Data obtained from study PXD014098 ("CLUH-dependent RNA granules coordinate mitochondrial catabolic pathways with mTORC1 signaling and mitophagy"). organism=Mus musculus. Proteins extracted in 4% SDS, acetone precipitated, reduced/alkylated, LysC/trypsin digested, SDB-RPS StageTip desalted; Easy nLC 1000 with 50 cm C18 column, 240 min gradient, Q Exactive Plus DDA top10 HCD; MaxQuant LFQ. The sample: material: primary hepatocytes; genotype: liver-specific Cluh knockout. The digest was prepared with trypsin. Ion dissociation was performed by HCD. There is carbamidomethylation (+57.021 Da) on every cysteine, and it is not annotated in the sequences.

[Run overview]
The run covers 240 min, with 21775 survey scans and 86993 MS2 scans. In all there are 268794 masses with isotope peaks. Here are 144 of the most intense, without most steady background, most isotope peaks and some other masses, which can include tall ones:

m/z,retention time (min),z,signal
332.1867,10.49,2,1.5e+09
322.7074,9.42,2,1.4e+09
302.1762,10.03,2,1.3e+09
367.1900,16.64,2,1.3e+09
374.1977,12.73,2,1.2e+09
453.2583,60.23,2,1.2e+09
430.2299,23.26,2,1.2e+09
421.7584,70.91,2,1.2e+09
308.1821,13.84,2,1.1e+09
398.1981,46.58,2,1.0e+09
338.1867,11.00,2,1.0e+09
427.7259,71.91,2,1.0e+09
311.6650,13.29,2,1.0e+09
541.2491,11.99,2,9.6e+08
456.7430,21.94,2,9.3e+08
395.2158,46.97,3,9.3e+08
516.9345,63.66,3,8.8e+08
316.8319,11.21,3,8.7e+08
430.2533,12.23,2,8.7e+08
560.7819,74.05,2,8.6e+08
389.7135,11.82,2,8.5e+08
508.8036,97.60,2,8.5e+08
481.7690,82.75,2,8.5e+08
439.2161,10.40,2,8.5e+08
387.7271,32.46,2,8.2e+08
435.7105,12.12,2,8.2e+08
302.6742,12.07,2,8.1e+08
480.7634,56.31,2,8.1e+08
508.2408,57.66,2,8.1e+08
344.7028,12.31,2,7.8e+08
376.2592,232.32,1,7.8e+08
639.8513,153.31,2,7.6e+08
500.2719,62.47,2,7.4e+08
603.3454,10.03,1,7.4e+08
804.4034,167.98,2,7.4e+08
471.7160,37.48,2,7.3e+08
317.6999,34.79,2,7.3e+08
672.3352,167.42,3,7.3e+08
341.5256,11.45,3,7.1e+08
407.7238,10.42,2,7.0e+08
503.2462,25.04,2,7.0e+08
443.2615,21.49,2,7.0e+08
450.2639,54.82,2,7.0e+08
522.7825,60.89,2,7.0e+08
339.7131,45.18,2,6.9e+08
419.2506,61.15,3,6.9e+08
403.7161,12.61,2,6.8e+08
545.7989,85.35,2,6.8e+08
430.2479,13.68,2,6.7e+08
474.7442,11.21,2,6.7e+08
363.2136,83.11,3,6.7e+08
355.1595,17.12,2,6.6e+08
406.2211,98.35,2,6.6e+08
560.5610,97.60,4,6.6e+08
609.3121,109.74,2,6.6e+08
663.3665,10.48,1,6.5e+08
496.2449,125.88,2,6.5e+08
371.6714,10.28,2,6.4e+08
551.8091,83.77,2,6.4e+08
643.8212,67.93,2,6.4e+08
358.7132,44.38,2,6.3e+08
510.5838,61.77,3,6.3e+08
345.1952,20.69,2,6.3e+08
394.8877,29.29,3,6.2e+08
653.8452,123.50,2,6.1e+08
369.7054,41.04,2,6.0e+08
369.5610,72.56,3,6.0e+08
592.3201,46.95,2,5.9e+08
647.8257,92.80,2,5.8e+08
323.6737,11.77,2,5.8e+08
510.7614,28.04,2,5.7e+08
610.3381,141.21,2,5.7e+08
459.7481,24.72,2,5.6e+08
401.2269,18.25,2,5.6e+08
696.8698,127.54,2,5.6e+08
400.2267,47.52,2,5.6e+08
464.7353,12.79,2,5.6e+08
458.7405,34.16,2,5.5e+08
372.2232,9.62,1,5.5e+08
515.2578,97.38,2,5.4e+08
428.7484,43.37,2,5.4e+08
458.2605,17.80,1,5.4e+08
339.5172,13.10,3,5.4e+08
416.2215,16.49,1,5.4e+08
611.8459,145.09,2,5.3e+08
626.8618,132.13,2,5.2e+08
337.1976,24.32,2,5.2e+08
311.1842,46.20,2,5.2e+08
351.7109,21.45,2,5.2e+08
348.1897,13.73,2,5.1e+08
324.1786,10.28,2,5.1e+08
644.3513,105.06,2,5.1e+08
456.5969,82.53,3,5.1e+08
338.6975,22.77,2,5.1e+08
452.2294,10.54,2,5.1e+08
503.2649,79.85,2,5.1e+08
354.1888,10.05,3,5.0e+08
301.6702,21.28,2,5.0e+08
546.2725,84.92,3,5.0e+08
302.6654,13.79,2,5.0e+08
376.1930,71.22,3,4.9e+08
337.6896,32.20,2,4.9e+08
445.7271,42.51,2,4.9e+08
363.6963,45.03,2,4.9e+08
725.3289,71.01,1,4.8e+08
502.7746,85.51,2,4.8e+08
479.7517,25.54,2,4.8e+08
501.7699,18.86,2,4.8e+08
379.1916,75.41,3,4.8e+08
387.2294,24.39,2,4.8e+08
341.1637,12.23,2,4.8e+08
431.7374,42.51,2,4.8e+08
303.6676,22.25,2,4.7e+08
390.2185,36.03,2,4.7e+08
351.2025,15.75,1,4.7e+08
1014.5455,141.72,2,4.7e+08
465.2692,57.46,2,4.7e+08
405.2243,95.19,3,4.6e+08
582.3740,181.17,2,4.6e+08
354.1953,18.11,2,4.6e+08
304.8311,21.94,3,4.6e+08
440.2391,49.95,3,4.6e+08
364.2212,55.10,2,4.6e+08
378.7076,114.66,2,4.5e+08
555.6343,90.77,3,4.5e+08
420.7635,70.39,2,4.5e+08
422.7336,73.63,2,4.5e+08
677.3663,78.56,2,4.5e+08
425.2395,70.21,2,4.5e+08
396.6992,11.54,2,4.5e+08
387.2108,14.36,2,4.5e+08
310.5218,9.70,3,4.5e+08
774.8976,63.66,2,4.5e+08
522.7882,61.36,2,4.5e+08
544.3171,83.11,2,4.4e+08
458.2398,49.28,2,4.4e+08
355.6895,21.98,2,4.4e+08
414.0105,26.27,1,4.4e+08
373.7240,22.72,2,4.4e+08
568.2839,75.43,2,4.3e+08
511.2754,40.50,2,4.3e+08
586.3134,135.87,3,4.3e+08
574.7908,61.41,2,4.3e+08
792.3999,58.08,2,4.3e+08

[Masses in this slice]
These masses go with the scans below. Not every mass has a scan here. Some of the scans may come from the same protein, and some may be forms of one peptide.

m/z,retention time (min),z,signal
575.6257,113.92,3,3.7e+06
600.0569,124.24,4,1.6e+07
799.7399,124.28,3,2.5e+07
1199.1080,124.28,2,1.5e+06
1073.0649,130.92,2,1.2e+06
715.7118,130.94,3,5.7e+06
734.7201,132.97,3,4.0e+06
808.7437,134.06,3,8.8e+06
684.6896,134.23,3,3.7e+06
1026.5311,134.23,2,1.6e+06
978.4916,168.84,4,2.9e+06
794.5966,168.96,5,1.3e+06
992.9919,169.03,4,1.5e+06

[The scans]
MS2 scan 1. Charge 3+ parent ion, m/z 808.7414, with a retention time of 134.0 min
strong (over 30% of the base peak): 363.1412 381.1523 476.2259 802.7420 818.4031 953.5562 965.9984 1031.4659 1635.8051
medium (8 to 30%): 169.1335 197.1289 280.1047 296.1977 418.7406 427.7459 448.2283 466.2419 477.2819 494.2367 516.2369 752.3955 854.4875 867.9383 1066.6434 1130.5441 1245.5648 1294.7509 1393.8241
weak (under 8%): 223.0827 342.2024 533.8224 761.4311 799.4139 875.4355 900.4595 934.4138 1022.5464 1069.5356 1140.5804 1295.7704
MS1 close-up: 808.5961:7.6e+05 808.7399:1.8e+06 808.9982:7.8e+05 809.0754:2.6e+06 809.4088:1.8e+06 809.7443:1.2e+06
Ion assignments: {"1635.81": "y(15)", "818.40": "y(15)(2+)", "867.94": "y(16)(2+) +V", "966.00": "y(18)(2+) +PV", "1022.55": "y(19)(2+) +I", "223.08": "b(2) +[Formyl]-HG", "280.10": "b(3) +G", "381.15": "b(4) +T", "494.24": "b(5) +I", "363.14": "b(4)-H2O", "476.23": "b(5)-H2O", "466.24": "a(5)", "802.74": "parent-H2O(3+)", "169.13": "int PV-CO", "197.13": "int PV", "296.20": "int PVV"}
Likeliest peptide: [Formyl]-HGGTIPVVPTAEFQDRISGASEK 40%
Source protein: Glutamate dehydrogenase 1, mitochondrial (Glud1, P26443), if the peptide is right

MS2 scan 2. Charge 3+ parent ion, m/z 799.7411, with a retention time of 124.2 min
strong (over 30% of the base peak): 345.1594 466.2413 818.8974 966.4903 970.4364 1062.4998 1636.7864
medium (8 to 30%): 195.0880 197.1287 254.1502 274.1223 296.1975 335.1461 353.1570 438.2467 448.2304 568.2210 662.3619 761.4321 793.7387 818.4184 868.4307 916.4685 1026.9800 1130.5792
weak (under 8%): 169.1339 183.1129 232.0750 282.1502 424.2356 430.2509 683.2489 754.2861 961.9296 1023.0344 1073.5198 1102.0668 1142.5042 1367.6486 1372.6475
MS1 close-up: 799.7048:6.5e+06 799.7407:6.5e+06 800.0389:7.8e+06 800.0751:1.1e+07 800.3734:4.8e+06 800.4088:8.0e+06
Ion assignments: {"424.24": "y(8)(2+)", "1367.65": "y(12)", "1636.79": "y(15) +PTA", "818.90": "y(15)(2+)", "868.43": "y(16)(2+) +V", "966.49": "y(18)(2+) +PV", "1023.03": "y(19)(2+) +I", "1102.07": "y(21)(2+) +GT", "1130.58": "y(22)(2+) +G", "195.09": "b(2) +HG", "353.16": "b(4) +GT", "466.24": "b(5) +I", "282.15": "b(6)(2+) +P", "662.36": "b(7) +V", "761.43": "b(8) +V", "1073.52": "y(10)-H2O", "335.15": "b(4)-H2O", "448.23": "b(5)-H2O", "438.25": "a(5)", "793.74": "parent-H2O(3+)", "169.13": "int PV-CO", "197.13": "int PV", "296.20": "int PVV"}
Likeliest peptide: HGGTIPVVPTAEFQ[Deamidated]DRISGASEK 80%
Source protein: Glutamate dehydrogenase 1, mitochondrial (Glud1, P26443), if the peptide is right

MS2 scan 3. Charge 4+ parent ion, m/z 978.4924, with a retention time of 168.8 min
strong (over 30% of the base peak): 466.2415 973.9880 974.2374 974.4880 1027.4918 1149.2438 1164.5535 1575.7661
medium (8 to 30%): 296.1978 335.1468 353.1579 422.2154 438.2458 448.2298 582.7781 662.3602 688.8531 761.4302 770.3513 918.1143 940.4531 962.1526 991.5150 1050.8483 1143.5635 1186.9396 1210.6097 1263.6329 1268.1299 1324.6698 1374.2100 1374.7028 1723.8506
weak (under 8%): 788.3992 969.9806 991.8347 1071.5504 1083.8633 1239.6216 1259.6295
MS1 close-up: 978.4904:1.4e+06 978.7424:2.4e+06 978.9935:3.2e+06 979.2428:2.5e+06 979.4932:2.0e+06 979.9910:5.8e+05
Ion assignments: {"770.35": "y(6)", "940.45": "y(8) +GL", "1027.49": "y(9) +S", "1164.55": "y(10) +H", "582.78": "y(10)(2+)", "1263.63": "y(11) +V", "688.85": "y(12)(2+) +I", "918.11": "y(24)(3+)", "1575.77": "y(28)(2+)", "1050.85": "y(28)(3+)", "1083.86": "y(29)(3+) +V", "1149.24": "y(31)(3+) +PV", "1186.94": "y(32)(3+) +I", "1239.62": "y(34)(3+) +GT", "353.16": "b(4)", "466.24": "b(5) +I", "662.36": "b(7) +PV", "761.43": "b(8) +V", "1210.61": "b(23)(2+)", "1268.13": "b(24)(2+) +D", "1324.67": "b(25)(2+) +I", "1374.21": "b(26)(2+) +V", "962.15": "b(27)(3+) +H", "1071.55": "b(31)(3+)", "335.15": "b(4)-H2O", "448.23": "b(5)-H2O", "1259.63": "b(24)-NH3(2+)", "438.25": "a(5)", "973.99": "parent-H2O(4+)", "974.24": "parent-NH3(4+)", "296.20": "int PVV", "974.49": "parent-NH3(4+) isotope", "1374.70": "b(26)(2+) isotope"}
Likeliest peptide: HGGTIPVVPTAEFQDRISGASEK[Acetyl]DIVHSGLAYTMER 35%
Source protein: Glutamate dehydrogenase 1, mitochondrial (Glud1, P26443), if the peptide is right

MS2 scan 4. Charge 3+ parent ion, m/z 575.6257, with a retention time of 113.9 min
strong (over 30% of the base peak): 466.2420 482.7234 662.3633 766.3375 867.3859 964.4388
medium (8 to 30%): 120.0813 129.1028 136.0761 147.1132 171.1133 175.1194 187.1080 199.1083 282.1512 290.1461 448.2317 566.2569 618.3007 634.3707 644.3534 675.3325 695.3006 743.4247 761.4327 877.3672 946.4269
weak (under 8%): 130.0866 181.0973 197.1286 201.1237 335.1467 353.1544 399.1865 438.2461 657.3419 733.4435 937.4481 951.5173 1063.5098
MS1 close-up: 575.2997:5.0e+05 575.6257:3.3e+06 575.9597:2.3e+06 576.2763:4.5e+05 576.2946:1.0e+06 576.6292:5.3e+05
Ion assignments: {"175.12": "y(1) +R", "290.15": "y(2) +D", "566.26": "y(4) +FQ[Deamidated]", "695.30": "y(5) +E", "766.34": "y(6) +A", "867.39": "y(7) +T", "964.44": "y(8) +P", "482.72": "y(8)(2+)", "1063.51": "y(9) +V", "353.15": "b(4)", "466.24": "b(5) +I", "282.15": "b(6)(2+) +P", "662.36": "b(7) +V", "761.43": "b(8) +V", "946.43": "y(8)-H2O", "335.15": "b(4)-H2O", "448.23": "b(5)-H2O", "644.35": "b(7)-H2O", "743.42": "b(8)-H2O", "438.25": "a(5)", "634.37": "a(7)", "171.11": "int PT-CO", "181.10": "int PT-H2O", "197.13": "int PV", "199.11": "int PT", "399.19": "int PTAE", "120.08": "imm F"}
Likeliest peptide: HGGTIPVVPTAEFQ[Deamidated]DR 98%
Source protein: Glutamate dehydrogenase 1, mitochondrial (Glud1, P26443)

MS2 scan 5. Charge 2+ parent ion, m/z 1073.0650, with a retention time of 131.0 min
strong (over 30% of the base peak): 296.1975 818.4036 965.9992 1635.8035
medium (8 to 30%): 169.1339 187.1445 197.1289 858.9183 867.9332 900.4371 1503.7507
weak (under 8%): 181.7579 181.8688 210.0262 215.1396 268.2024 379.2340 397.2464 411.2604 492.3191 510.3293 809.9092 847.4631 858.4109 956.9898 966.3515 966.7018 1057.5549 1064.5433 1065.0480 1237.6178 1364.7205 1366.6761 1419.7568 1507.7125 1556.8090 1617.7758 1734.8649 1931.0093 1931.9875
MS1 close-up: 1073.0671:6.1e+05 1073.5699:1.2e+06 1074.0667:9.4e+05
Ion assignments: {"847.46": "y(8)", "1237.62": "y(11) +FQD", "1635.80": "y(15)", "818.40": "y(15)(2+)", "1734.86": "y(16) +V", "867.93": "y(16)(2+)", "966.00": "y(18)(2+) +PV", "215.14": "b(2) +TI", "411.26": "b(4) +PV", "510.33": "b(5) +V", "1617.78": "y(15)-H2O", "956.99": "y(18)-H2O(2+)", "197.13": "b(2)-H2O", "492.32": "b(5)-H2O", "187.14": "a(2)", "1064.54": "parent-NH3(2+)", "296.20": "int PVV", "397.25": "int VVPT", "1065.05": "parent-NH3(2+) isotope"}
Likeliest peptide: TIPVVPTAEFQDRISGASEK 90%
Source protein: Glutamate dehydrogenase 1, mitochondrial (Glud1, P26443)

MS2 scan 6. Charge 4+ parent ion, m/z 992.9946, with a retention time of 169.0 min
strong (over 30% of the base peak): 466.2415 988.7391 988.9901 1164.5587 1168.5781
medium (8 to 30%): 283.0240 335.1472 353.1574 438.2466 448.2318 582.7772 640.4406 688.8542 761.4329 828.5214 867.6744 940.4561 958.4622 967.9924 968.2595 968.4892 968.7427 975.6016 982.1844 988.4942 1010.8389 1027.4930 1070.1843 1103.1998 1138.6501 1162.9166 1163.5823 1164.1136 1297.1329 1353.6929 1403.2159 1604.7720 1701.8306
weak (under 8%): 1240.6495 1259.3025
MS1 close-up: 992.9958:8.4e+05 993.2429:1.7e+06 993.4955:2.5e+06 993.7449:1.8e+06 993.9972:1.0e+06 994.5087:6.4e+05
Ion assignments: {"940.46": "y(8)", "1027.49": "y(9) +S", "1164.56": "y(10) +H", "582.78": "y(10)(2+)", "688.85": "y(12)(2+) +IV", "1604.77": "y(28)(2+)", "1070.18": "y(28)(3+)", "1103.20": "y(29)(3+) +V", "1168.58": "y(31)(3+) +PV", "353.16": "b(4)", "466.24": "b(5) +I", "761.43": "b(8) +PVV", "1297.13": "b(24)(2+)", "1353.69": "b(25)(2+) +I", "1403.22": "b(26)(2+) +V", "1701.83": "y(14)-H2O", "335.15": "b(4)-H2O", "448.23": "b(5)-H2O", "438.25": "a(5)", "988.49": "parent-H2O(4+)", "988.74": "parent-NH3(4+)", "988.99": "parent-NH3(4+) isotope"}
Likeliest peptide: HGGTIPVVPTAEFQDRISGASEK[Succinyl]DIVHSGLAYTMER 30%
Source protein: Glutamate dehydrogenase 1, mitochondrial (Glud1, P26443), if the peptide is right

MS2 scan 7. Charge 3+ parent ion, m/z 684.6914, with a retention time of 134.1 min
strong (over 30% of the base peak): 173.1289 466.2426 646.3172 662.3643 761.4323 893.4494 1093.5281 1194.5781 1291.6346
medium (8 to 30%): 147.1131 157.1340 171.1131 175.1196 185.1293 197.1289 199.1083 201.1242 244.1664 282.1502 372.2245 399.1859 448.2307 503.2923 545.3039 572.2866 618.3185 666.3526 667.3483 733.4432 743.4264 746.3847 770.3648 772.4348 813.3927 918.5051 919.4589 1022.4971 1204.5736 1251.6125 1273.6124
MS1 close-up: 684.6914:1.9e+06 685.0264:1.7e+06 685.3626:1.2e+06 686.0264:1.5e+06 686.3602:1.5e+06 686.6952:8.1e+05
Against scan 4, the neutral mass is about 327.20 Da heavier. The peaks in common include that scan's b(5), b(6)(2+), b(7) and b(8). Moved by the same mass: that scan's y(4) to 893.45 (y(8) here), y(5) to 1022.50 (y(9) here), y(6) to 1093.53 (y(10) here), y(7) to 1194.58 (y(11) here), y(8) to 1291.63 (y(12) here).
Ion assignments: {"503.29": "y(5)", "618.32": "y(6) +D", "746.38": "y(7) +Q", "893.45": "y(8) +F", "1022.50": "y(9) +E", "1093.53": "y(10) +A", "1194.58": "y(11) +T", "1291.63": "y(12) +P", "646.32": "y(12)(2+)", "466.24": "b(5)", "282.15": "b(6)(2+) +P", "662.36": "b(7) +V", "761.43": "b(8) +V", "1273.61": "y(12)-H2O", "448.23": "b(5)-H2O", "743.43": "b(8)-H2O", "171.11": "int PT-CO", "173.13": "int IS-CO", "197.13": "int PV", "199.11": "int PT", "201.12": "int IS", "399.19": "int PTAE"}
Likeliest peptide: HGGTIPVVPTAEFQDRISGA 99%
Source protein: Glutamate dehydrogenase 1, mitochondrial (Glud1, P26443)

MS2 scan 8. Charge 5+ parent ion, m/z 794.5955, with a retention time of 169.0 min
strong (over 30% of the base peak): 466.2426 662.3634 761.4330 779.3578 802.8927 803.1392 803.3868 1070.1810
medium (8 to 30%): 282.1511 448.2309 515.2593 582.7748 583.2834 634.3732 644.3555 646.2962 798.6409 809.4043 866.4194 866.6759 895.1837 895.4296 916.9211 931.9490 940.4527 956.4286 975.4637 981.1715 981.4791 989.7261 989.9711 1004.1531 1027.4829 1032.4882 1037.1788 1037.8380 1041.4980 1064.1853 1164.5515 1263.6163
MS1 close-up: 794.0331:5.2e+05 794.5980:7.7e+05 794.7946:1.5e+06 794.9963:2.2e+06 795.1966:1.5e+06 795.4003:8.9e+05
Ion assignments: none made
Likeliest peptide: no confident match

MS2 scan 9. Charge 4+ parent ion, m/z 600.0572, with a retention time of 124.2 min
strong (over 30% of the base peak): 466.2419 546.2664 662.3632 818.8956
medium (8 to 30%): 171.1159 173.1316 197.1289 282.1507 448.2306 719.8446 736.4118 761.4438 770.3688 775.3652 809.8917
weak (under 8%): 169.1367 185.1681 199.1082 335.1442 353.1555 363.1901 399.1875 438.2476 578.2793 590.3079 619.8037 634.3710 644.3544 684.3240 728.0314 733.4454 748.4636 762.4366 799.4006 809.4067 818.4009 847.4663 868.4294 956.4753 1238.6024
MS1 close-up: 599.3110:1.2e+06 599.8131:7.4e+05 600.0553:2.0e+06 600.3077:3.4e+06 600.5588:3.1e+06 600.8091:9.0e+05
Against scan 4, this peptide measures about 672.34 Da heavier. Shared peaks include that scan's b(4), b(5), b(6)(2+) and b(7). Shifted by that mass, divided by the ion's charge: that scan's y(1) to 847.47 (y(8) here), y(4) to 1238.60 (y(11) here), y(8)(2+) to 818.90 (y(15)(2+) here).
Ion assignments: {"363.19": "y(3) +SEK", "578.28": "y(6) +SGA", "847.47": "y(8) +RI", "546.27": "y(10)(2+) +Q[Deamidated]D", "1238.60": "y(11) +F", "619.80": "y(11)(2+)", "684.32": "y(12)(2+) +E", "719.84": "y(13)(2+) +A", "770.37": "y(14)(2+) +T", "818.90": "y(15)(2+) +P", "868.43": "y(16)(2+) +V", "353.16": "b(4)", "466.24": "b(5) +I", "282.15": "b(6)(2+) +P", "662.36": "b(7) +V", "809.89": "y(15)-H2O(2+)", "335.14": "b(4)-H2O", "448.23": "b(5)-H2O", "644.35": "b(7)-H2O", "438.25": "a(5)", "634.37": "a(7)", "197.13": "int PV", "199.11": "int PT", "399.19": "int PTAE"}
Likeliest peptide: HGGTIPVVPTAEFQ[Deamidated]DRISGASEK 95%
Source protein: Glutamate dehydrogenase 1, mitochondrial (Glud1, P26443)

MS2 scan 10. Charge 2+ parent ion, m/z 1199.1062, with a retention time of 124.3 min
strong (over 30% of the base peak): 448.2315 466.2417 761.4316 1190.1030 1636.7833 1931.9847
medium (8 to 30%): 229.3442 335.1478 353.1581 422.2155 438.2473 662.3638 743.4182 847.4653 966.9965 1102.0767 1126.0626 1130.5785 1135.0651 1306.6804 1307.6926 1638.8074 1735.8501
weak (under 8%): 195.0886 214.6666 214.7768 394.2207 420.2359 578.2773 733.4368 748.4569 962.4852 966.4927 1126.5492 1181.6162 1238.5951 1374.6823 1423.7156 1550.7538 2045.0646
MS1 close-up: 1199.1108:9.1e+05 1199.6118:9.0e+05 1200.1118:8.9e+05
Same neutral mass as scan 9, in a different charge state and at about the same time. Recurring here: that scan's b(4), b(5), b(7), y(6), y(8) and y(11).
Ion assignments: {"578.28": "y(6)", "847.47": "y(8) +RI", "962.49": "y(9) +D", "1238.60": "y(11) +FQ[Deamidated]", "1636.78": "y(15)", "1735.85": "y(16) +V", "1931.98": "y(18) +PV", "966.49": "y(18)(2+)", "2045.06": "y(19) +I", "1102.08": "y(21)(2+) +GT", "1130.58": "y(22)(2+) +G", "195.09": "b(2) +HG", "353.16": "b(4) +GT", "466.24": "b(5) +I", "662.36": "b(7) +PV", "761.43": "b(8) +V", "1306.68": "b(13)", "1550.75": "b(15) +Q[Deamidated]D", "1126.06": "b(22)(2+)", "335.15": "b(4)-H2O", "448.23": "b(5)-H2O", "743.42": "b(8)-H2O", "438.25": "a(5)", "733.44": "a(8)", "1190.10": "parent-H2O(2+)", "967.00": "y(18)(2+) isotope", "1307.69": "b(13) isotope"}
Likeliest peptide: HGGTIPVVPTAEFQ[Deamidated]DRISGASEK 98%
Source protein: Glutamate dehydrogenase 1, mitochondrial (Glud1, P26443)

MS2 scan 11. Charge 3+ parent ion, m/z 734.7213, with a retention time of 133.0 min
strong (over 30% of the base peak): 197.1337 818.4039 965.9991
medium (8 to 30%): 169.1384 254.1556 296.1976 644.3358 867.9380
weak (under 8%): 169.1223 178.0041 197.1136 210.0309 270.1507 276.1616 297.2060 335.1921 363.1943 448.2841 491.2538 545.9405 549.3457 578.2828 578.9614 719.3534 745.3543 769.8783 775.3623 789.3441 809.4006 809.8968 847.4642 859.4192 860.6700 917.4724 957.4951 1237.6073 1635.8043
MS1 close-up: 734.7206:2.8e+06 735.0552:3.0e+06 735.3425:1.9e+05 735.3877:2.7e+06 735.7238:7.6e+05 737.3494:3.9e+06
Relative to scan 5, the neutral mass is about 57.03 Da heavier. The peaks in common include that scan's y(8), y(15), y(15)(2+), y(16)(2+) and y(18)(2+).
Ion assignments: {"578.28": "y(6)", "847.46": "y(8) +RI", "719.35": "y(13)(2+)", "769.88": "y(14)(2+) +T", "1635.80": "y(15) +P", "818.40": "y(15)(2+)", "867.94": "y(16)(2+) +V", "917.47": "y(17)(2+) +V", "966.00": "y(18)(2+) +P", "644.34": "y(18)(3+)", "809.40": "y(15)-H2O(2+)", "809.90": "y(15)-NH3(2+)", "859.42": "y(16)-NH3(2+)", "549.35": "b(6)-H2O", "296.20": "int PVV"}
Likeliest peptide: GTIPVVPTAEFQDRISGASEK 99%
Source protein: Glutamate dehydrogenase 1, mitochondrial (Glud1, P26443)

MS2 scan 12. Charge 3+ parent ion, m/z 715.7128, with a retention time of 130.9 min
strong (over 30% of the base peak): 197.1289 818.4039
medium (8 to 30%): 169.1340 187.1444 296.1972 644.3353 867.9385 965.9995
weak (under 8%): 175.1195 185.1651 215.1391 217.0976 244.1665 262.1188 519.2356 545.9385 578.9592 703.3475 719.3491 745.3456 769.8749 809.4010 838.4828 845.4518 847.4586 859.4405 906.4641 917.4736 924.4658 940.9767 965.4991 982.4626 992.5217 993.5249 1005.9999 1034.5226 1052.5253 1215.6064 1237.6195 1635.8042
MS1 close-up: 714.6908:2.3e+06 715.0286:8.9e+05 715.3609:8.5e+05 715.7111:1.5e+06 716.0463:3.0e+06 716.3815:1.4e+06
The same neutral mass as scan 5, in a different charge state and at about the same time. Recurring here: scan 5's b(2), y(8), y(11), y(15), y(15)(2+), y(16)(2+) and y(18)(2+).
Ion assignments: {"847.46": "y(8)", "1237.62": "y(11) +FQD", "719.35": "y(13)(2+) +AE", "769.87": "y(14)(2+) +T", "1635.80": "y(15) +P", "818.40": "y(15)(2+)", "867.94": "y(16)(2+) +V", "917.47": "y(17)(2+) +V", "966.00": "y(18)(2+) +P", "644.34": "y(18)(3+)", "215.14": "b(2) +TI", "809.40": "y(15)-H2O(2+)", "197.13": "b(2)-H2O", "187.14": "a(2)", "296.20": "int PVV"}
Likeliest peptide: TIPVVPTAEFQDRISGASEK 90%
Source protein: Glutamate dehydrogenase 1, mitochondrial (Glud1, P26443)

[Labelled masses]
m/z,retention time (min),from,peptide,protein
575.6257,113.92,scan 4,HGGTIPVVPTAEFQ[Deamidated]DR,Glud1
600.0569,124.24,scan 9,HGGTIPVVPTAEFQ[Deamidated]DRISGASEK,Glud1
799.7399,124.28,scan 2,HGGTIPVVPTAEFQ[Deamidated]DRISGASEK (uncertain),"Glud1, if the peptide is right"
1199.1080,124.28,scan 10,HGGTIPVVPTAEFQ[Deamidated]DRISGASEK,Glud1
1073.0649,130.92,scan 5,TIPVVPTAEFQDRISGASEK,Glud1
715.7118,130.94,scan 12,TIPVVPTAEFQDRISGASEK,Glud1
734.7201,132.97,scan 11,GTIPVVPTAEFQDRISGASEK,Glud1
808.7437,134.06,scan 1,[Formyl]-HGGTIPVVPTAEFQDRISGASEK (only a guess),"Glud1, if the peptide is right"
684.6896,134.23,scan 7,HGGTIPVVPTAEFQDRISGA,Glud1
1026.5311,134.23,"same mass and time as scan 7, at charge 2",HGGTIPVVPTAEFQDRISGA,Glud1
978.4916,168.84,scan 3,HGGTIPVVPTAEFQDRISGASEK[Acetyl]DIVHSGLAYTMER (only a guess),"Glud1, if the peptide is right"
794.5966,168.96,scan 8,not assigned,-
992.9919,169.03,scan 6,HGGTIPVVPTAEFQDRISGASEK[Succinyl]DIVHSGLAYTMER (only a guess),"Glud1, if the peptide is right"

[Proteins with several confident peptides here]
- Scans 4, 5, 7, 9, 10, 11 and 12: 5 peptides of Glutamate dehydrogenase 1, mitochondrial (Glud1, P26443). These scans cover residues 481-503 of its 558 residues. Scans 1, 2, 3 and 6 may belong here too.